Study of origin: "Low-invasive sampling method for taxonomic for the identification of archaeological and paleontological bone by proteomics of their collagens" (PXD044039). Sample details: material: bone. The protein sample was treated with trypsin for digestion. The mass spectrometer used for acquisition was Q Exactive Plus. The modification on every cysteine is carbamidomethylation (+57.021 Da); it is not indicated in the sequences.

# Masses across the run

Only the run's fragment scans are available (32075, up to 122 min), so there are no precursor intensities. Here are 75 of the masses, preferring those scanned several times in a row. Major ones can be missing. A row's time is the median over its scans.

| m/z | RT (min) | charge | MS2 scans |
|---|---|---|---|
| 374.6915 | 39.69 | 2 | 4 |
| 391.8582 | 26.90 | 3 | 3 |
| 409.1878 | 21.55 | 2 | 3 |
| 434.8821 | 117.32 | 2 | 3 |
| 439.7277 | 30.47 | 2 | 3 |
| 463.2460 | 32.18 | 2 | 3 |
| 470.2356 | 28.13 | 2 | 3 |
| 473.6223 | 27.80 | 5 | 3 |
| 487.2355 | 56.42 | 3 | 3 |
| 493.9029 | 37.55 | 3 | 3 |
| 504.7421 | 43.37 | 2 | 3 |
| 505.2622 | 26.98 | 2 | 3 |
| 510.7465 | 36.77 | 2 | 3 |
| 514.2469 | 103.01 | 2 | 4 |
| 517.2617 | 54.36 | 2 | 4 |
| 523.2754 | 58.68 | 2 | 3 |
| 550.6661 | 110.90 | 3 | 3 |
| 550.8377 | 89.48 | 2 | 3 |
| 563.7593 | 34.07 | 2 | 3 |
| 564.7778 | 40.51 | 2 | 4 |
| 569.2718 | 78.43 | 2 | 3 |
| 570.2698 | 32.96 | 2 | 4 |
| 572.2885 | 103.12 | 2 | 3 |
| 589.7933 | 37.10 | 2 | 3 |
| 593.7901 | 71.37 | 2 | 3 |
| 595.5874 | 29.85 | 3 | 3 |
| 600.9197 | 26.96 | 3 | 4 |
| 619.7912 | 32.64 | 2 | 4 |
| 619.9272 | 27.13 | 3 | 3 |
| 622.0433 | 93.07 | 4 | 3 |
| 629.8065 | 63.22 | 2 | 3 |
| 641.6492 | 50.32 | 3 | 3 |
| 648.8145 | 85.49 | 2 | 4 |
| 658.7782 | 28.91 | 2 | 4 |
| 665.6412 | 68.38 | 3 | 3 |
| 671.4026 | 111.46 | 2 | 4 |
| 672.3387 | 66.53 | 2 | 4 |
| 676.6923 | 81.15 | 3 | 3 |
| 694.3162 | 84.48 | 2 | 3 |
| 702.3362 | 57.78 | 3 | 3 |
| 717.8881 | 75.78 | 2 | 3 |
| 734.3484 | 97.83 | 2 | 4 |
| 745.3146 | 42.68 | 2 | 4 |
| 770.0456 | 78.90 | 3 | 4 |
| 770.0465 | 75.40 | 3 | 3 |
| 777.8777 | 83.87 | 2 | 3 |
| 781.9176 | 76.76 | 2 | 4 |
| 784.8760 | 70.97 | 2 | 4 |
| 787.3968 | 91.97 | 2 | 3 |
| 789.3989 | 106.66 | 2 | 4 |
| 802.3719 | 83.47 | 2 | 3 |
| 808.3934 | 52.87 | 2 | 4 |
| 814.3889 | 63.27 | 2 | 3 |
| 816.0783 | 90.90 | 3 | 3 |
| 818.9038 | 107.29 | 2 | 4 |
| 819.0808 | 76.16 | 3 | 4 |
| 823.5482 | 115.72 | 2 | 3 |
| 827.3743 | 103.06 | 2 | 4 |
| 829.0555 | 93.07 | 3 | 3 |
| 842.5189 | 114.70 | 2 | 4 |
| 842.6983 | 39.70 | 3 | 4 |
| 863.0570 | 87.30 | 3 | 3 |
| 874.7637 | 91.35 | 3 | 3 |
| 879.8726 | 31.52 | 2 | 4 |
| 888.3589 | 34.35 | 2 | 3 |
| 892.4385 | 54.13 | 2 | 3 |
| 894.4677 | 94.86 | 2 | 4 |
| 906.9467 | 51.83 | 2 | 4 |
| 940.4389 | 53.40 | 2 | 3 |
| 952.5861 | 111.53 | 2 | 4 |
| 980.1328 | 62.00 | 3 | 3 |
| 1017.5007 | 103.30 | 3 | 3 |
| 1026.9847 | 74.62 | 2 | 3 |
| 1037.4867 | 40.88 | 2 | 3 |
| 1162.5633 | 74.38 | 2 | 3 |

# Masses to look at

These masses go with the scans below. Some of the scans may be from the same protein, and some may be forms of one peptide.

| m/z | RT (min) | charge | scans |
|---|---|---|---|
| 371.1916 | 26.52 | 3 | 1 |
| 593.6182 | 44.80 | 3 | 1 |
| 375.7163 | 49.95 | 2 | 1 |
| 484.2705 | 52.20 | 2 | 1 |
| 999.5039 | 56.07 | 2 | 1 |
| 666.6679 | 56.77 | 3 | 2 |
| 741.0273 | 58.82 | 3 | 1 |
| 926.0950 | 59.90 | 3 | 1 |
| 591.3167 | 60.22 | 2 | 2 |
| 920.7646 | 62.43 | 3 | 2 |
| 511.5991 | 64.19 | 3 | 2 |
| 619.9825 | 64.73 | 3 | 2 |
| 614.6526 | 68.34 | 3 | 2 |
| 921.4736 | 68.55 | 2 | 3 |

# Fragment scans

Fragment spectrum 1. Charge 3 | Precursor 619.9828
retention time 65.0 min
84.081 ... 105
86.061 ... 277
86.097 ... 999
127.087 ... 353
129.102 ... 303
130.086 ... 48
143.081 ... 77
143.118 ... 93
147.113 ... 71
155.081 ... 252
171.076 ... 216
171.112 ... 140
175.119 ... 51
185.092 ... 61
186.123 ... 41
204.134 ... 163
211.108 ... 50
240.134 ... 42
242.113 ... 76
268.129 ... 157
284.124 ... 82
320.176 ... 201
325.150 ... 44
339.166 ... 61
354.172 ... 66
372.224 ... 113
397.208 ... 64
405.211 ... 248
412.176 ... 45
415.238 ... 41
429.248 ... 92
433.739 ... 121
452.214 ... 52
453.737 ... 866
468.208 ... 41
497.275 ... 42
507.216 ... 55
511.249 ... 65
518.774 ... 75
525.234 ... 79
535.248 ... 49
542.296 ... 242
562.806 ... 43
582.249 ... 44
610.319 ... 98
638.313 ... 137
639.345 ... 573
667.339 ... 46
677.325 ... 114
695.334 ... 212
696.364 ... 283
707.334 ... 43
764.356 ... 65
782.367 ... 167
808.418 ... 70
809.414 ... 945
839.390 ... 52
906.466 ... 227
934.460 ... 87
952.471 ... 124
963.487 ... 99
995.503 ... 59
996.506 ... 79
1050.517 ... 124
Top candidate: IGP[Oxidation]P[Oxidation]GPSGISGPP[Oxidation]GPP[Oxidation]GPAGK (0.45); or IGPP[Oxidation]GP[Oxidation]SGISGPP[Oxidation]GPP[Oxidation]GPAGK (0.25)
Protein: Alpha2 chain of type I collagen (COL1A2, A0A1S7J1Y9, Sus scrofa), if the peptide is right
Ion assignments under the best match:
84.081 ... 105 <Imm-K-NH3>
86.061 ... 277 <?>
86.097 ... 999 <Imm-L/I>
127.087 ... 353 <GP-CO internal>
129.102 ... 303 <y1-H2O>
130.086 ... 48 <y1-NH3>
143.081 ... 77 <GP[Oxidation]-CO internal>
143.118 ... 93 <a2>
147.113 ... 71 <y1>
155.081 ... 252 <GP internal>
171.076 ... 216 <GP[Oxidation] internal>
171.112 ... 140 <b2>
175.119 ... 51 <?>
185.092 ... 61 <PS internal>
186.123 ... 41 <y2-H2O>
204.134 ... 163 <y2>
211.108 ... 50 <PP[Oxidation] internal>
240.134 ... 42 <?>
242.113 ... 76 <GPS internal>
268.129 ... 157 <P[Oxidation]GP internal>
284.124 ... 82 <GP[Oxidation]P[Oxidation] internal>
320.176 ... 201 <y7++>
325.150 ... 44 <GPP[Oxidation]G internal>
339.166 ... 61 <P[Oxidation]GPA internal>
354.172 ... 66 <?>
372.224 ... 113 <y4>
397.208 ... 64 <b4>
405.211 ... 248 <y9++>
412.176 ... 45 <?>
415.238 ... 41 <?>
429.248 ... 92 <y5>
433.739 ... 121 <?>
452.214 ... 52 <?>
453.737 ... 866 <y10++>
468.208 ... 41 <P[Oxidation]P[Oxidation]GPS internal>
497.275 ... 42 <?>
507.216 ... 55 <?>
511.249 ... 65 <?>
518.774 ... 75 <?>
525.234 ... 79 <?>
535.248 ... 49 <PP[Oxidation]GPP[Oxidation]G internal>
542.296 ... 242 <y6>
562.806 ... 43 <?>
582.249 ... 44 <?>
610.319 ... 98 <a7>
638.313 ... 137 <b7>
639.345 ... 573 <y7>
667.339 ... 46 <a8>
677.325 ... 114 <b8-H2O>
695.334 ... 212 <b8>
696.364 ... 283 <y8>
707.334 ... 43 <?>
764.356 ... 65 <?>
782.367 ... 167 <?>
808.418 ... 70 <b9>
809.414 ... 945 <y9>
839.390 ... 52 <?>
906.466 ... 227 <y10>
934.460 ... 87 <b11-H2O>
952.471 ... 124 <b11>
963.487 ... 99 <y11>
995.503 ... 59 <?>
996.506 ... 79 <?>
1050.517 ... 124 <y12>

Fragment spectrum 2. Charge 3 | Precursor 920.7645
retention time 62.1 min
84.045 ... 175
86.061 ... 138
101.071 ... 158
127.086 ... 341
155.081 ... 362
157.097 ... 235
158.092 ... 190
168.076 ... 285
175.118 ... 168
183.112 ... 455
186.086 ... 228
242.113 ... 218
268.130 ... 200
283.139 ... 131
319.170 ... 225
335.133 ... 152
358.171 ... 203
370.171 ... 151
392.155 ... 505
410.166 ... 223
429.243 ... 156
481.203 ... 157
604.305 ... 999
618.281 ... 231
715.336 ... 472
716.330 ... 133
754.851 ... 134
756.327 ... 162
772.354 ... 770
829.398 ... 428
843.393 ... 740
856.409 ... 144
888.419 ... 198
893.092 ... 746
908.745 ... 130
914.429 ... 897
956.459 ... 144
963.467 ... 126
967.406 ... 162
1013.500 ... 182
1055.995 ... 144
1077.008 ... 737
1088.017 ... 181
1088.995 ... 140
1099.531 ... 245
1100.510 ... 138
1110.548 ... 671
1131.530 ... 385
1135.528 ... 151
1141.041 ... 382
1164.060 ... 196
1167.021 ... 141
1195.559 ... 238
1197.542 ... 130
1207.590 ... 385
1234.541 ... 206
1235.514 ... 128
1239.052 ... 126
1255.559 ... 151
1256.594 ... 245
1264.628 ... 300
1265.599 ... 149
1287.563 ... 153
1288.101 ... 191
Top candidate: QGPSGP[Oxidation]SGERGP[Oxidation]P[Oxidation]GPM[Oxidation]PPGLAGPP[Oxidation]GESGR (0.35)
Protein: Collagen alpha-1(I) chain (A0A4X1USK6, Sus scrofa), if the peptide is right
Ion assignments:
84.045 ... 175 <Imm-E-H2O>
86.061 ... 138 <?>
101.071 ... 158 <a1>
127.086 ... 341 <?>
155.081 ... 362 <?>
157.097 ... 235 <?>
158.092 ... 190 <a2>
168.076 ... 285 <b2-H2O>
175.118 ... 168 <y1>
183.112 ... 455 <?>
186.086 ... 228 <b2>
242.113 ... 218 <GPS internal>
268.130 ... 200 <P[Oxidation]GP internal>
283.139 ... 131 <b3>
319.170 ... 225 <y3>
335.133 ... 152 <?>
358.171 ... 203 <y7++>
370.171 ... 151 <b4>
392.155 ... 505 <?>
410.166 ... 223 <b5-NH3>
429.243 ... 156 <?>
481.203 ... 157 <?>
604.305 ... 999 <y13++>
618.281 ... 231 <y6>
715.336 ... 472 <y7>
716.330 ... 133 <?>
754.851 ... 134 <y16++>
756.327 ... 162 <?>
772.354 ... 770 <y8>
829.398 ... 428 <?>
843.393 ... 740 <y9>
856.409 ... 144 <?>
888.419 ... 198 <?>
893.092 ... 746 <?>
908.745 ... 130 <?>
914.429 ... 897 <?>
956.459 ... 144 <?>
963.467 ... 126 <?>
967.406 ... 162 <?>
1013.500 ... 182 <y11>
1055.995 ... 144 <?>
1077.008 ... 737 <?>
1088.017 ... 181 <?>
1088.995 ... 140 <?>
1099.531 ... 245 <?>
1100.510 ... 138 <?>
1110.548 ... 671 <y12>
1131.530 ... 385 <?>
1135.528 ... 151 <?>
1141.041 ... 382 <?>
1164.060 ... 196 <?>
1167.021 ... 141 <?>
1195.559 ... 238 <?>
1197.542 ... 130 <?>
1207.590 ... 385 <y13>
1234.541 ... 206 <b13-H2O>
1235.514 ... 128 <b13-NH3>
1239.052 ... 126 <?>
1255.559 ... 151 <?>
1256.594 ... 245 <?>
1264.628 ... 300 <?>
1265.599 ... 149 <?>
1287.563 ... 153 <?>
1288.101 ... 191 <y27++>

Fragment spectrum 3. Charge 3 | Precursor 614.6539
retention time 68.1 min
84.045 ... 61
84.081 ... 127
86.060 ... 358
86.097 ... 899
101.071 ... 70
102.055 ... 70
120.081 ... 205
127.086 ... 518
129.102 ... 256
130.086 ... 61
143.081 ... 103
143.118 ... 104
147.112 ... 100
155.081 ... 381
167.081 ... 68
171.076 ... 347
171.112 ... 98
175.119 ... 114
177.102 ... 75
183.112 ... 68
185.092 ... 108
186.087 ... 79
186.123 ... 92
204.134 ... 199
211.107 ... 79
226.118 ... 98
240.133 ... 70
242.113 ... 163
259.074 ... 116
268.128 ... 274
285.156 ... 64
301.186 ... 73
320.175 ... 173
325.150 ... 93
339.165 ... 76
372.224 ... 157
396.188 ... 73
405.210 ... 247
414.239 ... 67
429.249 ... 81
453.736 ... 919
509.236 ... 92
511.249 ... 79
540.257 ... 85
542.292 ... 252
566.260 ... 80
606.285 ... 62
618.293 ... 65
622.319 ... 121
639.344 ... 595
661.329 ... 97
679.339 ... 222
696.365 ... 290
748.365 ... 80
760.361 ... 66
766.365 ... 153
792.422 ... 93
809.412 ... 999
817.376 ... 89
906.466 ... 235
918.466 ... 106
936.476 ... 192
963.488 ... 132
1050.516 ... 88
Top candidate: IGPP[Oxidation]GPSGISGPP[Oxidation]GPP[Oxidation]GPAGK (0.65); or IGPPGP[Oxidation]SGISGPP[Oxidation]GPP[Oxidation]GPAGK (0.05)
Protein: Alpha2 chain of type I collagen (COL1A2, A0A1S7J1Y9, Sus scrofa), if the peptide is right
Ion assignments under the best match:
84.045 ... 61 <?>
84.081 ... 127 <Imm-K-NH3>
86.060 ... 358 <?>
86.097 ... 899 <Imm-L/I>
101.071 ... 70 <?>
102.055 ... 70 <?>
120.081 ... 205 <?>
127.086 ... 518 <GP-CO internal>
129.102 ... 256 <y1-H2O>
130.086 ... 61 <y1-NH3>
143.081 ... 103 <P[Oxidation]G-CO internal>
143.118 ... 104 <a2>
147.112 ... 100 <y1>
155.081 ... 381 <GP internal>
167.081 ... 68 <PS-H2O internal>
171.076 ... 347 <P[Oxidation]G internal>
171.112 ... 98 <b2>
175.119 ... 114 <?>
177.102 ... 75 <?>
183.112 ... 68 <PP[Oxidation]-CO internal>
185.092 ... 108 <PS internal>
186.087 ... 79 <?>
186.123 ... 92 <y2-H2O>
204.134 ... 199 <y2>
211.107 ... 79 <PP[Oxidation] internal>
226.118 ... 98 <GPA internal>
240.133 ... 70 <?>
242.113 ... 163 <GPS internal>
259.074 ... 116 <?>
268.128 ... 274 <GPP[Oxidation] internal>
285.156 ... 64 <?>
301.186 ... 73 <?>
320.175 ... 173 <y7++>
325.150 ... 93 <GPP[Oxidation]G internal>
339.165 ... 76 <P[Oxidation]GPA internal>
372.224 ... 157 <y4>
396.188 ... 73 <P[Oxidation]GPAG internal>
405.210 ... 247 <y9++>
414.239 ... 67 <?>
429.249 ... 81 <y5>
453.736 ... 919 <y10++>
509.236 ... 92 <PP[Oxidation]GPSG internal>
511.249 ... 79 <?>
540.257 ... 85 <?>
542.292 ... 252 <y6>
566.260 ... 80 <?>
606.285 ... 62 <?>
618.293 ... 65 <?>
622.319 ... 121 <b7>
639.344 ... 595 <y7>
661.329 ... 97 <b8-H2O>
679.339 ... 222 <b8>
696.365 ... 290 <y8>
748.365 ... 80 <?>
760.361 ... 66 <?>
766.365 ... 153 <?>
792.422 ... 93 <b9>
809.412 ... 999 <y9>
817.376 ... 89 <?>
906.466 ... 235 <y10>
918.466 ... 106 <b11-H2O>
936.476 ... 192 <b11>
963.488 ... 132 <y11>
1050.516 ... 88 <y12>

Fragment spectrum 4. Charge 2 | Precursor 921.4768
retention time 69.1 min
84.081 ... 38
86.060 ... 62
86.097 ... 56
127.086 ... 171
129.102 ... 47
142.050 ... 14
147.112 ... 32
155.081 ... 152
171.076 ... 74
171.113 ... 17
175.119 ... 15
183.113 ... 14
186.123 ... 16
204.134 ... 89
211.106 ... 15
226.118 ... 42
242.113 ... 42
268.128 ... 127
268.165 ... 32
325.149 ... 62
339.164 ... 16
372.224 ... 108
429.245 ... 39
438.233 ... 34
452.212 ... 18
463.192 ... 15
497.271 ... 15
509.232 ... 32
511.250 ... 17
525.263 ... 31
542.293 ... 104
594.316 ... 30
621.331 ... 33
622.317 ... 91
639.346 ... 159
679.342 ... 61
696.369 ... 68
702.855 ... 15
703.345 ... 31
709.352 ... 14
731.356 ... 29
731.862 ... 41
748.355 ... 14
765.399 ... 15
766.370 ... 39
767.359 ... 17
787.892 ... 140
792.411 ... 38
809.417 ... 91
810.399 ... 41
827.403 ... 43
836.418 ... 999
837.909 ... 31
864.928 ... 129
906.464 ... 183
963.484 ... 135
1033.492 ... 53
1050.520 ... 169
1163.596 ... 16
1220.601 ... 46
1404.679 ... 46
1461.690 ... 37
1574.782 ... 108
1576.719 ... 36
Top candidate: IGPP[Oxidation]GPSGISGPP[Oxidation]GPP[Oxidation]GPAGK (0.75)
Protein: Alpha2 chain of type I collagen (COL1A2, A0A1S7J1Y9, Sus scrofa), if the peptide is right
Ion assignments:
84.081 ... 38 <Imm-K-NH3>
86.060 ... 62 <?>
86.097 ... 56 <Imm-L/I>
127.086 ... 171 <GP-CO internal>
129.102 ... 47 <y1-H2O>
142.050 ... 14 <?>
147.112 ... 32 <y1>
155.081 ... 152 <GP internal>
171.076 ... 74 <P[Oxidation]G internal>
171.113 ... 17 <b2>
175.119 ... 15 <?>
183.113 ... 14 <PP[Oxidation]-CO internal>
186.123 ... 16 <y2-H2O>
204.134 ... 89 <y2>
211.106 ... 15 <PP[Oxidation] internal>
226.118 ... 42 <GPA internal>
242.113 ... 42 <GPS internal>
268.128 ... 127 <GPP[Oxidation] internal>
268.165 ... 32 <b3>
325.149 ... 62 <GPP[Oxidation]G internal>
339.164 ... 16 <P[Oxidation]GPA internal>
372.224 ... 108 <y4>
429.245 ... 39 <y5>
438.233 ... 34 <b5>
452.212 ... 18 <PP[Oxidation]GPS internal>
463.192 ... 15 <?>
497.271 ... 15 <?>
509.232 ... 32 <PP[Oxidation]GPSG internal>
511.250 ... 17 <?>
525.263 ... 31 <y6-NH3>
542.293 ... 104 <y6>
594.316 ... 30 <?>
621.331 ... 33 <?>
622.317 ... 91 <b7>
639.346 ... 159 <y7>
679.342 ... 61 <b8>
696.369 ... 68 <y8>
702.855 ... 15 <y16++>
703.345 ... 31 <?>
709.352 ... 14 <?>
731.356 ... 29 <?>
731.862 ... 41 <?>
748.355 ... 14 <?>
765.399 ... 15 <?>
766.370 ... 39 <?>
767.359 ... 17 <?>
787.892 ... 140 <y18++>
792.411 ... 38 <?>
809.417 ... 91 <y9>
810.399 ... 41 <?>
827.403 ... 43 <y19-H2O++>
836.418 ... 999 <y19++>
837.909 ... 31 <?>
864.928 ... 129 <y20++>
906.464 ... 183 <y10>
963.484 ... 135 <y11>
1033.492 ... 53 <y12-NH3>
1050.520 ... 169 <y12>
1163.596 ... 16 <y13>
1220.601 ... 46 <?>
1404.679 ... 46 <?>
1461.690 ... 37 <?>
1574.782 ... 108 <y18>
1576.719 ... 36 <?>

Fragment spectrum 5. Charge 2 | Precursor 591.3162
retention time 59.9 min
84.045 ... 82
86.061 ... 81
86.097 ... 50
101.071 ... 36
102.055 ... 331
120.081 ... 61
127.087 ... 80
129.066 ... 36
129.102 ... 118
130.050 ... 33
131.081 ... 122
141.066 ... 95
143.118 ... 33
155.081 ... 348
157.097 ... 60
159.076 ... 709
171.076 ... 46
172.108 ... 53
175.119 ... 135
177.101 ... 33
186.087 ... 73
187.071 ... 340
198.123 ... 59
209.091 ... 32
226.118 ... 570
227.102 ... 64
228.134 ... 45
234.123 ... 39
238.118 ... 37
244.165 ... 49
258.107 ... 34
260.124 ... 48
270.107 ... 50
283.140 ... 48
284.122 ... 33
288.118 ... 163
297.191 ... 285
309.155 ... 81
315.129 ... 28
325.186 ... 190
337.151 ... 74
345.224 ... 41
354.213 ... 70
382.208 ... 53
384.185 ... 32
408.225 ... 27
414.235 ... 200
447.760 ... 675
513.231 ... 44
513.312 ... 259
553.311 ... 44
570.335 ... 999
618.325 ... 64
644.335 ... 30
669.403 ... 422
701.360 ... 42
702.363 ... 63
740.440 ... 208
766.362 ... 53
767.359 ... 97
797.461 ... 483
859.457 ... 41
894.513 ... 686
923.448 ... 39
Top candidate: TGQ[Deamidated]PGAVGPAGIR (0.99)
Protein: Alpha2 chain of type I collagen (COL1A2, A0A1S7J1Y9, Sus scrofa)
Ion assignments:
84.045 ... 82 <?>
86.061 ... 81 <?>
86.097 ... 50 <Imm-L/I>
101.071 ... 36 <GA-CO internal>
102.055 ... 331 <?>
120.081 ... 61 <?>
127.087 ... 80 <PG-CO internal>
129.066 ... 36 <GA internal>
129.102 ... 118 <VG-CO internal>
130.050 ... 33 <?>
131.081 ... 122 <a2>
141.066 ... 95 <b2-H2O>
143.118 ... 33 <?>
155.081 ... 348 <PG internal>
157.097 ... 60 <VG internal>
159.076 ... 709 <b2>
171.076 ... 46 <?>
172.108 ... 53 <?>
175.119 ... 135 <y1>
177.101 ... 33 <?>
186.087 ... 73 <?>
187.071 ... 340 <GQ[Deamidated] internal>
198.123 ... 59 <?>
209.091 ... 32 <?>
226.118 ... 570 <PGA internal>
227.102 ... 64 <Q[Deamidated]P internal>
228.134 ... 45 <GAV internal>
234.123 ... 39 <?>
238.118 ... 37 <?>
244.165 ... 49 <?>
258.107 ... 34 <?>
260.124 ... 48 <a3>
270.107 ... 50 <b3-H2O>
283.140 ... 48 <GPAG internal>
284.122 ... 33 <GQ[Deamidated]P internal>
288.118 ... 163 <b3>
297.191 ... 285 <?>
309.155 ... 81 <?>
315.129 ... 28 <?>
325.186 ... 190 <PGAV internal>
337.151 ... 74 <?>
345.224 ... 41 <y3>
354.213 ... 70 <?>
382.208 ... 53 <PGAVG internal>
384.185 ... 32 <?>
408.225 ... 27 <?>
414.235 ... 200 <?>
447.760 ... 675 <y10++>
513.231 ... 44 <b6>
513.312 ... 259 <y5>
553.311 ... 44 <y6-NH3>
570.335 ... 999 <y6>
618.325 ... 64 <?>
644.335 ... 30 <?>
669.403 ... 422 <y7>
701.360 ... 42 <?>
702.363 ... 63 <?>
740.440 ... 208 <y8>
766.362 ... 53 <?>
767.359 ... 97 <?>
797.461 ... 483 <y9>
859.457 ... 41 <?>
894.513 ... 686 <y10>
923.448 ... 39 <?>

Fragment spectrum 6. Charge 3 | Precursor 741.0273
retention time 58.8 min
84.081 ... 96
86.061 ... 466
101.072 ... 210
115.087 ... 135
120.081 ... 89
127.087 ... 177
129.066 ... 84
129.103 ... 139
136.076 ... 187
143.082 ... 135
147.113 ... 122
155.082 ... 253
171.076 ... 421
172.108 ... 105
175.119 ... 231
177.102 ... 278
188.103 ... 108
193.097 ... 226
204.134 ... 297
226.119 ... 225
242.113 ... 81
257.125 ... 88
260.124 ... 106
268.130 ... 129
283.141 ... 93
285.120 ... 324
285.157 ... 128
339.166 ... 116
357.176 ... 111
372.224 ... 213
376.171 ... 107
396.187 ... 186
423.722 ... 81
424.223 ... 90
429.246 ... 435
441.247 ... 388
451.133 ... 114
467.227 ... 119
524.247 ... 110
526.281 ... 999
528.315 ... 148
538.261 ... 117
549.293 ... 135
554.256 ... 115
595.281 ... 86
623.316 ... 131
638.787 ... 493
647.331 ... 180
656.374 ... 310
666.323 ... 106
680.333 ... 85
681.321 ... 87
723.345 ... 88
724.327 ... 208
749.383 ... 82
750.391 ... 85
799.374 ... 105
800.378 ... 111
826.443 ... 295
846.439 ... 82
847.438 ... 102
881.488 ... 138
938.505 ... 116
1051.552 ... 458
Top candidate: GYP[Oxidation]GNP[Oxidation]GPAGAAGAP[Oxidation]GPQGAVGPAGK (0.30)
Protein: Alpha2 chain of type I collagen (COL1A2, A0A1S7J1Y9, Sus scrofa), if the peptide is right
Ion assignments:
84.081 ... 96 <Imm-K-NH3>
86.061 ... 466 <?>
101.072 ... 210 <Imm-Q>
115.087 ... 135 <?>
120.081 ... 89 <?>
127.087 ... 177 <?>
129.066 ... 84 <?>
129.103 ... 139 <y1-H2O>
136.076 ... 187 <Imm-Y>
143.082 ... 135 <?>
147.113 ... 122 <y1>
155.082 ... 253 <?>
171.076 ... 421 <?>
172.108 ... 105 <?>
175.119 ... 231 <?>
177.102 ... 278 <?>
188.103 ... 108 <?>
193.097 ... 226 <a2>
204.134 ... 297 <y2>
226.119 ... 225 <GPA internal>
242.113 ... 81 <GAP[Oxidation] internal>
257.125 ... 88 <QGA internal>
260.124 ... 106 <?>
268.130 ... 129 <P[Oxidation]GP internal>
283.141 ... 93 <GPQ internal>
285.120 ... 324 <P[Oxidation]GN internal>
285.157 ... 128 <GAVG internal>
339.166 ... 116 <P[Oxidation]GPA internal>
357.176 ... 111 <?>
372.224 ... 213 <y4>
376.171 ... 107 <?>
396.187 ... 186 <P[Oxidation]GPQ internal>
423.722 ... 81 <?>
424.223 ... 90 <?>
429.246 ... 435 <y5>
441.247 ... 388 <y10++>
451.133 ... 114 <?>
467.227 ... 119 <P[Oxidation]GPAGA internal>
524.247 ... 110 <P[Oxidation]GPQGA internal>
526.281 ... 999 <y12++>
528.315 ... 148 <y6>
538.261 ... 117 <?>
549.293 ... 135 <?>
554.256 ... 115 <?>
595.281 ... 86 <?>
623.316 ... 131 <?>
638.787 ... 493 <?>
647.331 ... 180 <?>
656.374 ... 310 <y8>
666.323 ... 106 <?>
680.333 ... 85 <?>
681.321 ... 87 <?>
723.345 ... 88 <?>
724.327 ... 208 <?>
749.383 ... 82 <?>
750.391 ... 85 <?>
799.374 ... 105 <?>
800.378 ... 111 <?>
826.443 ... 295 <?>
846.439 ... 82 <?>
847.438 ... 102 <?>
881.488 ... 138 <y10>
938.505 ... 116 <y11>
1051.552 ... 458 <y12>

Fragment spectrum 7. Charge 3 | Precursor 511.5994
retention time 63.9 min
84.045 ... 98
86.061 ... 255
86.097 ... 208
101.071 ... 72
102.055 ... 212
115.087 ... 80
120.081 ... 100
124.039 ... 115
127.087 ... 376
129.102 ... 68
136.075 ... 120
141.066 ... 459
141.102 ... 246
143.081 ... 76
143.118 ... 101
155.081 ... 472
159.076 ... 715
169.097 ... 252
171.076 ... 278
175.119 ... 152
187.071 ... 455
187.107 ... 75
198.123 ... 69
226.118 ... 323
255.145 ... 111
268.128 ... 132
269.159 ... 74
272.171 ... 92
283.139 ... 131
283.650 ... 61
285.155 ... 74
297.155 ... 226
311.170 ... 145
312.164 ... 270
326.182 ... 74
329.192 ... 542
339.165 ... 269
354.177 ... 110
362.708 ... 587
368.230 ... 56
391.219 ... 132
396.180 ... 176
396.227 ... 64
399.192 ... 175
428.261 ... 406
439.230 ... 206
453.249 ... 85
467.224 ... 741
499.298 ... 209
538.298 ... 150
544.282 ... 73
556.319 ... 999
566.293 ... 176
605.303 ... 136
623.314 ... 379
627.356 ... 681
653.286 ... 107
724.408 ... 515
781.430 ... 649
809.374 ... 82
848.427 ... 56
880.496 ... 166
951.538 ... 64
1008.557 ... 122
Top candidate: GEPGPAGSVGPAGAVGPR (0.99)
Protein: Alpha2 chain of type I collagen (COL1A2, A0A1S7J1Y9, Sus scrofa)
Ion assignments:
84.045 ... 98 <Imm-E-H2O>
86.061 ... 255 <?>
86.097 ... 208 <?>
101.071 ... 72 <?>
102.055 ... 212 <Imm-E>
115.087 ... 80 <?>
120.081 ... 100 <?>
124.039 ... 115 <?>
127.087 ... 376 <PG-CO internal>
129.102 ... 68 <?>
136.075 ... 120 <?>
141.066 ... 459 <?>
141.102 ... 246 <PA-CO internal>
143.081 ... 76 <?>
143.118 ... 101 <?>
155.081 ... 472 <PG internal>
159.076 ... 715 <a2>
169.097 ... 252 <PA internal>
171.076 ... 278 <?>
175.119 ... 152 <y1>
187.071 ... 455 <b2>
187.107 ... 75 <SV internal>
198.123 ... 69 <?>
226.118 ... 323 <GPA internal>
255.145 ... 111 <y2-NH3>
268.128 ... 132 <?>
269.159 ... 74 <?>
272.171 ... 92 <y2>
283.139 ... 131 <GPAG internal>
283.650 ... 61 <?>
285.155 ... 74 <GAVG internal>
297.155 ... 226 <PAGA internal>
311.170 ... 145 <?>
312.164 ... 270 <y3-NH3>
326.182 ... 74 <?>
329.192 ... 542 <y3>
339.165 ... 269 <?>
354.177 ... 110 <?>
362.708 ... 587 <y8++>
368.230 ... 56 <?>
391.219 ... 132 <y9++>
396.180 ... 176 <?>
396.227 ... 64 <?>
399.192 ... 175 <?>
428.261 ... 406 <y4>
439.230 ... 206 <?>
453.249 ... 85 <?>
467.224 ... 741 <PGPAGS internal>
499.298 ... 209 <y5>
538.298 ... 150 <?>
544.282 ... 73 <?>
556.319 ... 999 <y6>
566.293 ... 176 <?>
605.303 ... 136 <?>
623.314 ... 379 <?>
627.356 ... 681 <y7>
653.286 ... 107 <b8>
724.408 ... 515 <y8>
781.430 ... 649 <y9>
809.374 ... 82 <b10>
848.427 ... 56 <?>
880.496 ... 166 <y10>
951.538 ... 64 <?>
1008.557 ... 122 <?>

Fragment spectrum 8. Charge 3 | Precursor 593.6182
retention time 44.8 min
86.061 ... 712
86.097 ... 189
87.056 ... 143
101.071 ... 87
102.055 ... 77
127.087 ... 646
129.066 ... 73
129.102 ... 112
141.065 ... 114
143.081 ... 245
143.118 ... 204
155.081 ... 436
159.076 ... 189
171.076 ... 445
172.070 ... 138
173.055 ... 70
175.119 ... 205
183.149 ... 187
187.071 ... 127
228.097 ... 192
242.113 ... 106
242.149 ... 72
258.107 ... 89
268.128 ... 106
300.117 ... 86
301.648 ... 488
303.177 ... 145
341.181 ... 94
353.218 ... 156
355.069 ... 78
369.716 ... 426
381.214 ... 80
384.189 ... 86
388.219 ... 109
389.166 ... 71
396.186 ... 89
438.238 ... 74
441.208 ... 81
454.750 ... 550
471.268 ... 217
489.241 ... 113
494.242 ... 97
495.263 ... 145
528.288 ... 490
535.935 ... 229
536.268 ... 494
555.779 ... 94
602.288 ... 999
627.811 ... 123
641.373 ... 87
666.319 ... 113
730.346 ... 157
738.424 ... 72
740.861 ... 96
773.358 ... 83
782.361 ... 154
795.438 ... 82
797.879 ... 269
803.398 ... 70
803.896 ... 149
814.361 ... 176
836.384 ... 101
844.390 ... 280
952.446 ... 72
Top candidate: GPP[Oxidation]GAVGNP[Oxidation]GVNGAP[Oxidation]GEAGR (0.70); or GP[Oxidation]PGAVGNP[Oxidation]GVNGAP[Oxidation]GEAGR (0.05)
Protein: Alpha2 chain of type I collagen (COL1A2, A0A1S7J1Y9, Sus scrofa), if the peptide is right
Ion assignments under the best match:
86.061 ... 712 <?>
86.097 ... 189 <?>
87.056 ... 143 <Imm-N>
101.071 ... 87 <?>
102.055 ... 77 <Imm-E>
127.087 ... 646 <a2>
129.066 ... 73 <?>
129.102 ... 112 <?>
141.065 ... 114 <?>
143.081 ... 245 <?>
143.118 ... 204 <?>
155.081 ... 436 <b2>
159.076 ... 189 <?>
171.076 ... 445 <?>
172.070 ... 138 <?>
173.055 ... 70 <?>
175.119 ... 205 <y1>
183.149 ... 187 <?>
187.071 ... 127 <?>
228.097 ... 192 <?>
242.113 ... 106 <P[Oxidation]GA internal>
242.149 ... 72 <?>
258.107 ... 89 <GEA internal>
268.128 ... 106 <b3>
300.117 ... 86 <P[Oxidation]GE internal>
301.648 ... 488 <y6++>
303.177 ... 145 <y3>
341.181 ... 94 <P[Oxidation]GAV internal>
353.218 ... 156 <?>
355.069 ... 78 <?>
369.716 ... 426 <?>
381.214 ... 80 <?>
384.189 ... 86 <VGNP[Oxidation] internal>
388.219 ... 109 <?>
389.166 ... 71 <?>
396.186 ... 89 <b5>
438.238 ... 74 <?>
441.208 ... 81 <P[Oxidation]GVNG internal>
454.750 ... 550 <?>
471.268 ... 217 <?>
489.241 ... 113 <y5>
494.242 ... 97 <?>
495.263 ... 145 <?>
528.288 ... 490 <?>
535.935 ... 229 <?>
536.268 ... 494 <?>
555.779 ... 94 <?>
602.288 ... 999 <y6>
627.811 ... 123 <?>
641.373 ... 87 <?>
666.319 ... 113 <b8>
730.346 ... 157 <y8>
738.424 ... 72 <?>
740.861 ... 96 <?>
773.358 ... 83 <?>
782.361 ... 154 <?>
795.438 ... 82 <?>
797.879 ... 269 <?>
803.398 ... 70 <?>
803.896 ... 149 <?>
814.361 ... 176 <?>
836.384 ... 101 <b10>
844.390 ... 280 <y9>
952.446 ... 72 <?>

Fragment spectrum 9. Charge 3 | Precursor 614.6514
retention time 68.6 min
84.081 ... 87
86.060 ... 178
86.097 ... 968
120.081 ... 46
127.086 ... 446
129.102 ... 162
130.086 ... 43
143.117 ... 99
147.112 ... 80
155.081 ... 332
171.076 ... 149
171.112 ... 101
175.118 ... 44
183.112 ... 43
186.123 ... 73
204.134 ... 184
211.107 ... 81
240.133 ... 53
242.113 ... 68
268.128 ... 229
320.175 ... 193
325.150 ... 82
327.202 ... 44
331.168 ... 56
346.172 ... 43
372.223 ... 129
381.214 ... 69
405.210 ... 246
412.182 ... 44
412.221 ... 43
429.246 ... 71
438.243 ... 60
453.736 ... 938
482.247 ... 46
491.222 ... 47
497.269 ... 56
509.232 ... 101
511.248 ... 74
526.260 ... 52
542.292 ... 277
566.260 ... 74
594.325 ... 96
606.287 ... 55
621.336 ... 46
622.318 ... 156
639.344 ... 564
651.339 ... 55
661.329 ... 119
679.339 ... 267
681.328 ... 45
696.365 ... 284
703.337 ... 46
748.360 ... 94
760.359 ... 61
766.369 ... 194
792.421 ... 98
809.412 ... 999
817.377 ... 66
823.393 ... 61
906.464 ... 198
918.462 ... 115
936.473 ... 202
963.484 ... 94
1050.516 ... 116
Top candidate: IGPP[Oxidation]GPSGISGPP[Oxidation]GPP[Oxidation]GPAGK (0.65)
Protein: Alpha2 chain of type I collagen (COL1A2, A0A1S7J1Y9, Sus scrofa), if the peptide is right
Ion assignments:
84.081 ... 87 <Imm-K-NH3>
86.060 ... 178 <?>
86.097 ... 968 <Imm-L/I>
120.081 ... 46 <?>
127.086 ... 446 <GP-CO internal>
129.102 ... 162 <y1-H2O>
130.086 ... 43 <y1-NH3>
143.117 ... 99 <a2>
147.112 ... 80 <y1>
155.081 ... 332 <GP internal>
171.076 ... 149 <P[Oxidation]G internal>
171.112 ... 101 <b2>
175.118 ... 44 <?>
183.112 ... 43 <PP[Oxidation]-CO internal>
186.123 ... 73 <y2-H2O>
204.134 ... 184 <y2>
211.107 ... 81 <PP[Oxidation] internal>
240.133 ... 53 <?>
242.113 ... 68 <GPS internal>
268.128 ... 229 <GPP[Oxidation] internal>
320.175 ... 193 <y7++>
325.150 ... 82 <GPP[Oxidation]G internal>
327.202 ... 44 <?>
331.168 ... 56 <?>
346.172 ... 43 <?>
372.223 ... 129 <y4>
381.214 ... 69 <b4>
405.210 ... 246 <y9++>
412.182 ... 44 <P[Oxidation]GPSG internal>
412.221 ... 43 <y5-NH3>
429.246 ... 71 <y5>
438.243 ... 60 <?>
453.736 ... 938 <y10++>
482.247 ... 46 <y11++>
491.222 ... 47 <?>
497.269 ... 56 <?>
509.232 ... 101 <PP[Oxidation]GPSG internal>
511.248 ... 74 <?>
526.260 ... 52 <?>
542.292 ... 277 <y6>
566.260 ... 74 <?>
594.325 ... 96 <a7>
606.287 ... 55 <?>
621.336 ... 46 <?>
622.318 ... 156 <b7>
639.344 ... 564 <y7>
651.339 ... 55 <a8>
661.329 ... 119 <b8-H2O>
679.339 ... 267 <b8>
681.328 ... 45 <?>
696.365 ... 284 <y8>
703.337 ... 46 <?>
748.360 ... 94 <?>
760.359 ... 61 <?>
766.369 ... 194 <?>
792.421 ... 98 <b9>
809.412 ... 999 <y9>
817.377 ... 66 <?>
823.393 ... 61 <?>
906.464 ... 198 <y10>
918.462 ... 115 <b11-H2O>
936.473 ... 202 <b11>
963.484 ... 94 <y11>
1050.516 ... 116 <y12>

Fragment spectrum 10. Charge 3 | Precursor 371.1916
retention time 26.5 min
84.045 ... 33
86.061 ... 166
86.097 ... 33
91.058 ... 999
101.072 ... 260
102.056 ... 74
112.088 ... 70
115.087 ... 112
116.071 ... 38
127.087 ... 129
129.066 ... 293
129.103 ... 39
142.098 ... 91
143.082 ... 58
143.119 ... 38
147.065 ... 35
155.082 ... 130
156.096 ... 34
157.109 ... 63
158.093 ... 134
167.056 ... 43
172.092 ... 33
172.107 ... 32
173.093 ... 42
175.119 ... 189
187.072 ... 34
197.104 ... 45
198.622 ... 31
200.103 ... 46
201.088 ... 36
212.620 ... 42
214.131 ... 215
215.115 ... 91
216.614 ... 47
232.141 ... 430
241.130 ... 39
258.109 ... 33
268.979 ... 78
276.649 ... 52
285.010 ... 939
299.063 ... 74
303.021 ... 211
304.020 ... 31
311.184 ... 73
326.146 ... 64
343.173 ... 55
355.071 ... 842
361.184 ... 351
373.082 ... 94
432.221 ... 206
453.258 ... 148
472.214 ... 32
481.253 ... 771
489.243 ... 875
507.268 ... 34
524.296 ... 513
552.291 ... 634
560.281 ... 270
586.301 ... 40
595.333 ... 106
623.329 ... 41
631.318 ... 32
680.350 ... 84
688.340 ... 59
Top candidate: RGPP[Oxidation]GAAGAEGR (0.90)
Protein: Collagen type XI alpha 1 chain (COL11A1, A0A5F5PZG0, Equus caballus)
Ion assignments:
84.045 ... 33 <Imm-E-H2O>
86.061 ... 166 <?>
86.097 ... 33 <?>
91.058 ... 999 <?>
101.072 ... 260 <GA-CO internal>
102.056 ... 74 <Imm-E>
112.088 ... 70 <Imm-R-NH3>
115.087 ... 112 <AA-CO internal>
116.071 ... 38 <?>
127.087 ... 129 <GP-CO internal>
129.066 ... 293 <GA internal>
129.103 ... 39 <?>
142.098 ... 91 <?>
143.082 ... 58 <AA internal>
143.119 ... 38 <?>
147.065 ... 35 <?>
155.082 ... 130 <GP internal>
156.096 ... 34 <b3++>
157.109 ... 63 <y1-H2O>
158.093 ... 134 <y1-NH3>
167.056 ... 43 <?>
172.092 ... 33 <y3-H2O++>
172.107 ... 32 <?>
173.093 ... 42 <AE-CO internal>
175.119 ... 189 <y1>
187.072 ... 34 <EG internal>
197.104 ... 45 <b2-NH3>
198.622 ... 31 <?>
200.103 ... 46 <GAA internal>
201.088 ... 36 <AE internal>
212.620 ... 42 <b4++>
214.131 ... 215 <b2>
215.115 ... 91 <y2-NH3>
216.614 ... 47 <y4++>
232.141 ... 430 <y2>
241.130 ... 39 <b5++>
258.109 ... 33 <GAE internal>
268.979 ... 78 <?>
276.649 ... 52 <b6++>
285.010 ... 939 <?>
299.063 ... 74 <?>
303.021 ... 211 <?>
304.020 ... 31 <?>
311.184 ... 73 <b3>
326.146 ... 64 <?>
343.173 ... 55 <y3-H2O>
355.071 ... 842 <?>
361.184 ... 351 <y3>
373.082 ... 94 <?>
432.221 ... 206 <y4>
453.258 ... 148 <a5>
472.214 ... 32 <y5-NH3>
481.253 ... 771 <b5>
489.243 ... 875 <y5>
507.268 ... 34 <?>
524.296 ... 513 <a6>
552.291 ... 634 <b6>
560.281 ... 270 <y6>
586.301 ... 40 <?>
595.333 ... 106 <a7>
623.329 ... 41 <b7>
631.318 ... 32 <y7>
680.350 ... 84 <b8>
688.340 ... 59 <y8>

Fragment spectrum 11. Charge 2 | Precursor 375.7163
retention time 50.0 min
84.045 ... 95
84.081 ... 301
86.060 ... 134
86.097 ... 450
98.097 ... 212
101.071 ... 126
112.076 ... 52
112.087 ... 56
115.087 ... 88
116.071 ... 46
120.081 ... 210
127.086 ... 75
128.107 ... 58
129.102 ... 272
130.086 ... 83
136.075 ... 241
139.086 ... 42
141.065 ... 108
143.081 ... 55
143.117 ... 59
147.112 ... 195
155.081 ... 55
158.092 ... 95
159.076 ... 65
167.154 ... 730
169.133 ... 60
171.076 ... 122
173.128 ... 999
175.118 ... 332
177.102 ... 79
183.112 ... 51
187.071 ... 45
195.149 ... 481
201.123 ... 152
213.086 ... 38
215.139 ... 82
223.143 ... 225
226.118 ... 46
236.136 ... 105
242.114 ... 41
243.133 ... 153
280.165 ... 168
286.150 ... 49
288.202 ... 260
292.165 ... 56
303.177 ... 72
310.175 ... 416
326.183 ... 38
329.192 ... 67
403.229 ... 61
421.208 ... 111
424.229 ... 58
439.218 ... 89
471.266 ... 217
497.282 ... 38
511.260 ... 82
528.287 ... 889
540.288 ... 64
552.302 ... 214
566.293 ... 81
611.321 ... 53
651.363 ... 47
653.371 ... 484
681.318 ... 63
Top candidate: PVGPAGPR (0.50)
Protein: Alpha2 chain of type I collagen (COL1A2, A0A1S7J1Y9, Sus scrofa), if the peptide is right
Ion assignments:
84.045 ... 95 <?>
84.081 ... 301 <?>
86.060 ... 134 <?>
86.097 ... 450 <?>
98.097 ... 212 <?>
101.071 ... 126 <?>
112.076 ... 52 <?>
112.087 ... 56 <Imm-R-NH3>
115.087 ... 88 <?>
116.071 ... 46 <?>
120.081 ... 210 <?>
127.086 ... 75 <?>
128.107 ... 58 <?>
129.102 ... 272 <?>
130.086 ... 83 <?>
136.075 ... 241 <?>
139.086 ... 42 <?>
141.065 ... 108 <?>
143.081 ... 55 <?>
143.117 ... 59 <?>
147.112 ... 195 <?>
155.081 ... 55 <?>
158.092 ... 95 <y1-NH3>
159.076 ... 65 <?>
167.154 ... 730 <?>
169.133 ... 60 <a2>
171.076 ... 122 <?>
173.128 ... 999 <?>
175.118 ... 332 <y1>
177.102 ... 79 <?>
183.112 ... 51 <?>
187.071 ... 45 <?>
195.149 ... 481 <?>
201.123 ... 152 <?>
213.086 ... 38 <?>
215.139 ... 82 <?>
223.143 ... 225 <?>
226.118 ... 46 <?>
236.136 ... 105 <b3-H2O>
242.114 ... 41 <?>
243.133 ... 153 <?>
280.165 ... 168 <?>
286.150 ... 49 <?>
288.202 ... 260 <?>
292.165 ... 56 <?>
303.177 ... 72 <?>
310.175 ... 416 <?>
326.183 ... 38 <?>
329.192 ... 67 <y3>
403.229 ... 61 <?>
421.208 ... 111 <?>
424.229 ... 58 <?>
439.218 ... 89 <?>
471.266 ... 217 <?>
497.282 ... 38 <y5>
511.260 ... 82 <?>
528.287 ... 889 <?>
540.288 ... 64 <?>
552.302 ... 214 <?>
566.293 ... 81 <?>
611.321 ... 53 <?>
651.363 ... 47 <?>
653.371 ... 484 <y7>
681.318 ... 63 <?>

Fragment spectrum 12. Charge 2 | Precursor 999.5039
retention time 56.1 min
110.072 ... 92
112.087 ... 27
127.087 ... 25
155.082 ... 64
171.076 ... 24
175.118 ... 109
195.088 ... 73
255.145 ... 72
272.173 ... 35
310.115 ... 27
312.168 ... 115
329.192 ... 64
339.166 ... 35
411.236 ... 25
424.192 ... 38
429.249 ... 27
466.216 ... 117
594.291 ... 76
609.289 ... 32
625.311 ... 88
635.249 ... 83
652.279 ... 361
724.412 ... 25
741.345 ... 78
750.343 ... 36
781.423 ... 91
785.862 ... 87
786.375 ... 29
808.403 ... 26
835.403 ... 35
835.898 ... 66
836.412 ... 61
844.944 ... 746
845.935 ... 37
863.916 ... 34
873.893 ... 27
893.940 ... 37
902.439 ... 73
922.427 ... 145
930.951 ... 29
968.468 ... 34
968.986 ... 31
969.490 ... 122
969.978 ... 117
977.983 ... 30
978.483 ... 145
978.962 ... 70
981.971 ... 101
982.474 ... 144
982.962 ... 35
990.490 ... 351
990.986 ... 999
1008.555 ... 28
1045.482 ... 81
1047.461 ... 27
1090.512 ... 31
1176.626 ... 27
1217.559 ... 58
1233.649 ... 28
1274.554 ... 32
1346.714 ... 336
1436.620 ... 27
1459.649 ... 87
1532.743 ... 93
Against scan 7, the neutral mass is about 465.22 Da heavier. Recurring here: scan 7's y1, y2, y3, y8 and y9. Moved by the same mass: that scan's b2 to 652.28 (b6 here).
Top candidate: HGN[Deamidated]RGEPGPAGSVGPAGAVGPR (0.90)
Protein: Alpha2 chain of type I collagen (COL1A2, A0A1S7J1Y9, Sus scrofa)
Ion assignments:
110.072 ... 92 <Imm-H>
112.087 ... 27 <Imm-R-NH3>
127.087 ... 25 <PG-CO internal>
155.082 ... 64 <PG internal>
171.076 ... 24 <?>
175.118 ... 109 <y1>
195.088 ... 73 <b2>
255.145 ... 72 <y2-NH3>
272.173 ... 35 <y2>
310.115 ... 27 <b3>
312.168 ... 115 <y3-NH3>
329.192 ... 64 <y3>
339.166 ... 35 <?>
411.236 ... 25 <y4-NH3>
424.192 ... 38 <?>
429.249 ... 27 <?>
466.216 ... 117 <b4>
594.291 ... 76 <?>
609.289 ... 32 <b13++>
625.311 ... 88 <?>
635.249 ... 83 <b6-NH3>
652.279 ... 361 <b6>
724.412 ... 25 <y8>
741.345 ... 78 <b17-H2O++>
750.343 ... 36 <b17++>
781.423 ... 91 <y9>
785.862 ... 87 <b18++>
786.375 ... 29 <?>
808.403 ... 26 <?>
835.403 ... 35 <b19++>
835.898 ... 66 <b19++ M+1>
836.412 ... 61 <?>
844.944 ... 746 <y19++>
845.935 ... 37 <?>
863.916 ... 34 <b20++>
873.893 ... 27 <?>
893.940 ... 37 <y20-NH3++>
902.439 ... 73 <?>
922.427 ... 145 <?>
930.951 ... 29 <y21++>
968.468 ... 34 <?>
968.986 ... 31 <?>
969.490 ... 122 <?>
969.978 ... 117 <?>
977.983 ... 30 <?>
978.483 ... 145 <?>
978.962 ... 70 <?>
981.971 ... 101 <?>
982.474 ... 144 <?>
982.962 ... 35 <?>
990.490 ... 351 <p-H2O++>
990.986 ... 999 <p-NH3++>
1008.555 ... 28 <?>
1045.482 ... 81 <?>
1047.461 ... 27 <?>
1090.512 ... 31 <?>
1176.626 ... 27 <?>
1217.559 ... 58 <b13>
1233.649 ... 28 <?>
1274.554 ... 32 <?>
1346.714 ... 336 <y16>
1436.620 ... 27 <?>
1459.649 ... 87 <?>
1532.743 ... 93 <?>

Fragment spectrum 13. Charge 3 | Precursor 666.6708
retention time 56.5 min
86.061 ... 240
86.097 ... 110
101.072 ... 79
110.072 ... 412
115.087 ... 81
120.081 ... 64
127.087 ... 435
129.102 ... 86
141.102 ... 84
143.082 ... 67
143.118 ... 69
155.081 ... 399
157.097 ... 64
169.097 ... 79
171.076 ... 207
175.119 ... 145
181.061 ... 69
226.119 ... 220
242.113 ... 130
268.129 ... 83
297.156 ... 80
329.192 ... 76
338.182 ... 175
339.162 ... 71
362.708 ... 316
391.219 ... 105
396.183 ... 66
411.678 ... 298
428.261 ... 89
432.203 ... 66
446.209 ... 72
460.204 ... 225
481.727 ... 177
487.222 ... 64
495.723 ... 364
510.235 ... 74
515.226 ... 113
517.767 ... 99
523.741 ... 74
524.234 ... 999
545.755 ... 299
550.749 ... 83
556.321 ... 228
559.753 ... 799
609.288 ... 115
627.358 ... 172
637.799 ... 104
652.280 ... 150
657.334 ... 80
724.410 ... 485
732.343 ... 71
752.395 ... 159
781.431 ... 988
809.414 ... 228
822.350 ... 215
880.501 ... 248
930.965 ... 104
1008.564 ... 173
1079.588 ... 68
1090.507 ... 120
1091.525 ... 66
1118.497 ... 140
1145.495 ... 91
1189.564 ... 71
Same neutral mass as scan 12, at another charge and at about the same time. Shared peaks include scan 12's b6, b13++, y1, y3, y8, y9 and y21++.
Top candidate: HGN[Deamidated]RGEPGPAGSVGPAGAVGPR (0.85)
Protein: Alpha2 chain of type I collagen (COL1A2, A0A1S7J1Y9, Sus scrofa)
Ion assignments:
86.061 ... 240 <?>
86.097 ... 110 <?>
101.072 ... 79 <?>
110.072 ... 412 <Imm-H>
115.087 ... 81 <?>
120.081 ... 64 <?>
127.087 ... 435 <?>
129.102 ... 86 <?>
141.102 ... 84 <?>
143.082 ... 67 <?>
143.118 ... 69 <?>
155.081 ... 399 <?>
157.097 ... 64 <?>
169.097 ... 79 <?>
171.076 ... 207 <?>
175.119 ... 145 <y1>
181.061 ... 69 <?>
226.119 ... 220 <GPA internal>
242.113 ... 130 <?>
268.129 ... 83 <?>
297.156 ... 80 <PAGA internal>
329.192 ... 76 <y3>
338.182 ... 175 <?>
339.162 ... 71 <?>
362.708 ... 316 <y8++>
391.219 ... 105 <y9++>
396.183 ... 66 <?>
411.678 ... 298 <?>
428.261 ... 89 <y4>
432.203 ... 66 <?>
446.209 ... 72 <?>
460.204 ... 225 <?>
481.727 ... 177 <?>
487.222 ... 64 <?>
495.723 ... 364 <?>
510.235 ... 74 <?>
515.226 ... 113 <?>
517.767 ... 99 <?>
523.741 ... 74 <?>
524.234 ... 999 <?>
545.755 ... 299 <?>
550.749 ... 83 <b12-H2O++>
556.321 ... 228 <y6>
559.753 ... 799 <b12++>
609.288 ... 115 <b13++>
627.358 ... 172 <y7>
637.799 ... 104 <b14++>
652.280 ... 150 <b6>
657.334 ... 80 <?>
724.410 ... 485 <y8>
732.343 ... 71 <?>
752.395 ... 159 <?>
781.431 ... 988 <y9>
809.414 ... 228 <?>
822.350 ... 215 <?>
880.501 ... 248 <y10>
930.965 ... 104 <y21++>
1008.564 ... 173 <?>
1079.588 ... 68 <?>
1090.507 ... 120 <a12>
1091.525 ... 66 <?>
1118.497 ... 140 <b12>
1145.495 ... 91 <?>
1189.564 ... 71 <?>

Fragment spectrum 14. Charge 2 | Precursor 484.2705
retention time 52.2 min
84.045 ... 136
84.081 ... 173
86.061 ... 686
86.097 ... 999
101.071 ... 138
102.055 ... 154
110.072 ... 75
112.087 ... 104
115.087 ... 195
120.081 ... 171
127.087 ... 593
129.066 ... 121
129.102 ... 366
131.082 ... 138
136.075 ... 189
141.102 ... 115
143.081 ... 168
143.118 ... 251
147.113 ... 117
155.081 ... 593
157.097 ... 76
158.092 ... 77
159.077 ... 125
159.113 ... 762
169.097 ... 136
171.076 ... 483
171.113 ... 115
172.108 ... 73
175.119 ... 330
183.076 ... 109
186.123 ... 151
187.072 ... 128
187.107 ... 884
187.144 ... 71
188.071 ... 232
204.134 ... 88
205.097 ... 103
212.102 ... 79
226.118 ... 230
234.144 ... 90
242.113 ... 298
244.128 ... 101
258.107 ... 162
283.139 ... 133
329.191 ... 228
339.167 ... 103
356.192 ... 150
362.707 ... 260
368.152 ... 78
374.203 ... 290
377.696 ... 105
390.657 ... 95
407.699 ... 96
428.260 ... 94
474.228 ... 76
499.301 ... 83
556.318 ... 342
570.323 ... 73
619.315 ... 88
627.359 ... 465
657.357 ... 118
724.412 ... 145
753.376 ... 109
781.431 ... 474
Compared with scan 7, the neutral mass is about 565.25 Da lighter. Shared peaks include scan 7's y3, y4, y5, y6, y7, y8, y8++ and y9. Moved by the same mass: that scan's b10 to 244.13 (b3 here).
Top candidate: SVGPAGAVGPR (0.99)
Protein: Alpha2 chain of type I collagen (COL1A2, A0A1S7J1Y9, Sus scrofa)
Ion assignments:
84.045 ... 136 <?>
84.081 ... 173 <?>
86.061 ... 686 <?>
86.097 ... 999 <?>
101.071 ... 138 <?>
102.055 ... 154 <?>
110.072 ... 75 <?>
112.087 ... 104 <Imm-R-NH3>
115.087 ... 195 <?>
120.081 ... 171 <?>
127.087 ... 593 <?>
129.066 ... 121 <?>
129.102 ... 366 <?>
131.082 ... 138 <?>
136.075 ... 189 <?>
141.102 ... 115 <?>
143.081 ... 168 <?>
143.118 ... 251 <?>
147.113 ... 117 <?>
155.081 ... 593 <?>
157.097 ... 76 <?>
158.092 ... 77 <y1-NH3>
159.077 ... 125 <?>
159.113 ... 762 <a2>
169.097 ... 136 <b2-H2O>
171.076 ... 483 <?>
171.113 ... 115 <?>
172.108 ... 73 <?>
175.119 ... 330 <y1>
183.076 ... 109 <?>
186.123 ... 151 <?>
187.072 ... 128 <?>
187.107 ... 884 <b2>
187.144 ... 71 <?>
188.071 ... 232 <?>
204.134 ... 88 <?>
205.097 ... 103 <?>
212.102 ... 79 <?>
226.118 ... 230 <b3-H2O>
234.144 ... 90 <?>
242.113 ... 298 <?>
244.128 ... 101 <b3>
258.107 ... 162 <?>
283.139 ... 133 <GPAG internal>
329.191 ... 228 <y3>
339.167 ... 103 <?>
356.192 ... 150 <?>
362.707 ... 260 <y8++>
368.152 ... 78 <?>
374.203 ... 290 <?>
377.696 ... 105 <?>
390.657 ... 95 <?>
407.699 ... 96 <?>
428.260 ... 94 <y4>
474.228 ... 76 <?>
499.301 ... 83 <y5>
556.318 ... 342 <y6>
570.323 ... 73 <?>
619.315 ... 88 <?>
627.359 ... 465 <y7>
657.357 ... 118 <?>
724.412 ... 145 <y8>
753.376 ... 109 <?>
781.431 ... 474 <y9>

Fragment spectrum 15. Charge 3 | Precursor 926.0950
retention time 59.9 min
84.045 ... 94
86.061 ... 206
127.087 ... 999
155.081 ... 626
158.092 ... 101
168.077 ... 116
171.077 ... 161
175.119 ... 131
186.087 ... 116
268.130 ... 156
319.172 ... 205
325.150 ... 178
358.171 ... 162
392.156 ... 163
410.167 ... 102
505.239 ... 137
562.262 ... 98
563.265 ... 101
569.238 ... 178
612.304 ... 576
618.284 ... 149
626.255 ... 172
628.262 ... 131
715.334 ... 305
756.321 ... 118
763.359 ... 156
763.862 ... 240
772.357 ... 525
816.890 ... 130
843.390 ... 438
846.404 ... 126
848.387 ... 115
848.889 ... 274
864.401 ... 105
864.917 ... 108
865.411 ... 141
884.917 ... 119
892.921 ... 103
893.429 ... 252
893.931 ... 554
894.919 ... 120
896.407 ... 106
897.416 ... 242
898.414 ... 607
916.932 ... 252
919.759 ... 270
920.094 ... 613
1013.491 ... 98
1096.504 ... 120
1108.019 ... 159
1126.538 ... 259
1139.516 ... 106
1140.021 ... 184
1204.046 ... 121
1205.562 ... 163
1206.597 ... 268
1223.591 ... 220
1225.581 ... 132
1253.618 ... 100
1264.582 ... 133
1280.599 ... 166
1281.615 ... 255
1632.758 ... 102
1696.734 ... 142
Top candidate: QGPSGPSGERGP[Oxidation]P[Oxidation]GP[Oxidation]M[Oxidation]PP[Oxidation]GLAGPP[Oxidation]GESGR (0.15); or QGPSGP[Oxidation]SGERGPP[Oxidation]GP[Oxidation]M[Oxidation]PP[Oxidation]GLAGPP[Oxidation]GESGR (0.15); or QGPSGP[Oxidation]SGERGP[Oxidation]P[Oxidation]GPM[Oxidation]PP[Oxidation]GLAGPP[Oxidation]GESGR (0.05)
Protein: Collagen alpha-1(I) chain (A0A4X1USK6, Sus scrofa), if the peptide is right
Ion assignments under the best match:
84.045 ... 94 <Imm-E-H2O>
86.061 ... 206 <?>
127.087 ... 999 <?>
155.081 ... 626 <?>
158.092 ... 101 <a2>
168.077 ... 116 <b2-H2O>
171.077 ... 161 <?>
175.119 ... 131 <y1>
186.087 ... 116 <b2>
268.130 ... 156 <PP[Oxidation]G internal>
319.172 ... 205 <y3>
325.150 ... 178 <GPP[Oxidation]G internal>
358.171 ... 162 <y7++>
392.156 ... 163 <?>
410.167 ... 102 <b5-NH3>
505.239 ... 137 <y5>
562.262 ... 98 <b12++>
563.265 ... 101 <?>
569.238 ... 178 <?>
612.304 ... 576 <y13++>
618.284 ... 149 <y6>
626.255 ... 172 <?>
628.262 ... 131 <?>
715.334 ... 305 <y7>
756.321 ... 118 <?>
763.359 ... 156 <?>
763.862 ... 240 <?>
772.357 ... 525 <y8>
816.890 ... 130 <?>
843.390 ... 438 <y9>
846.404 ... 126 <?>
848.387 ... 115 <?>
848.889 ... 274 <?>
864.401 ... 105 <y27+++>
864.917 ... 108 <?>
865.411 ... 141 <?>
884.917 ... 119 <?>
892.921 ... 103 <?>
893.429 ... 252 <?>
893.931 ... 554 <?>
894.919 ... 120 <?>
896.407 ... 106 <?>
897.416 ... 242 <?>
898.414 ... 607 <?>
916.932 ... 252 <?>
919.759 ... 270 <?>
920.094 ... 613 <p-H2O+++>
1013.491 ... 98 <y11>
1096.504 ... 120 <?>
1108.019 ... 159 <?>
1126.538 ... 259 <y12>
1139.516 ... 106 <?>
1140.021 ... 184 <?>
1204.046 ... 121 <y25++>
1205.562 ... 163 <?>
1206.597 ... 268 <?>
1223.591 ... 220 <y13>
1225.581 ... 132 <?>
1253.618 ... 100 <?>
1264.582 ... 133 <?>
1280.599 ... 166 <?>
1281.615 ... 255 <?>
1632.758 ... 102 <?>
1696.734 ... 142 <?>

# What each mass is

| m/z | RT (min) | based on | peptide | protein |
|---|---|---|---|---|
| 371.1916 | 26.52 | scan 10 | RGPP[Oxidation]GAAGAEGR | COL11A1 |
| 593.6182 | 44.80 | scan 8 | GPP[Oxidation]GAVGNP[Oxidation]GVNGAP[Oxidation]GEAGR (uncertain) | COL1A2, if the peptide is right |
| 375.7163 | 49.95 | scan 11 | PVGPAGPR (only a guess) | COL1A2, if the peptide is right |
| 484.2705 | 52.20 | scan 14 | SVGPAGAVGPR | COL1A2 |
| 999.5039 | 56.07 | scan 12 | HGN[Deamidated]RGEPGPAGSVGPAGAVGPR | COL1A2 |
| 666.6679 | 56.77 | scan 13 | HGN[Deamidated]RGEPGPAGSVGPAGAVGPR | COL1A2 |
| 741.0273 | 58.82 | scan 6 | GYP[Oxidation]GNP[Oxidation]GPAGAAGAP[Oxidation]GPQGAVGPAGK (only a guess) | COL1A2, if the peptide is right |
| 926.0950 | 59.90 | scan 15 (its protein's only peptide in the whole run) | QGPSGPSGERGP[Oxidation]P[Oxidation]GP[Oxidation]M[Oxidation]PP[Oxidation]GLAGPP[Oxidation]GESGR (only a guess) | Collagen alpha-1(I) chain (A0A4X1USK6), if the peptide is right (rests on one peptide) |
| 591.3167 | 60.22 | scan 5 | TGQ[Deamidated]PGAVGPAGIR | COL1A2 |
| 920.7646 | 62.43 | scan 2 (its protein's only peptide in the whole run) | QGPSGP[Oxidation]SGERGP[Oxidation]P[Oxidation]GPM[Oxidation]PPGLAGPP[Oxidation]GESGR (only a guess) | Collagen alpha-1(I) chain (A0A4X1USK6), if the peptide is right (rests on one peptide) |
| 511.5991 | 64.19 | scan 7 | GEPGPAGSVGPAGAVGPR | COL1A2 |
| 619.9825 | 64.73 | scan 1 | IGP[Oxidation]P[Oxidation]GPSGISGPP[Oxidation]GPP[Oxidation]GPAGK (only a guess) | COL1A2, if the peptide is right |
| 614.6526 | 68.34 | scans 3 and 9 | IGPP[Oxidation]GPSGISGPP[Oxidation]GPP[Oxidation]GPAGK (uncertain) | COL1A2, if the peptide is right |
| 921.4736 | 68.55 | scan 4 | IGPP[Oxidation]GPSGISGPP[Oxidation]GPP[Oxidation]GPAGK (uncertain) | COL1A2, if the peptide is right |

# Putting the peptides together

- Scans 5, 7, 12, 13 and 14: 4 peptides of Alpha2 chain of type I collagen (COL1A2, A0A1S7J1Y9, Sus scrofa). These scans cover residues 975-996 and 1068-1080 of its 1366 residues. Scans 1, 3, 4, 6, 8, 9 and 11 may belong here too.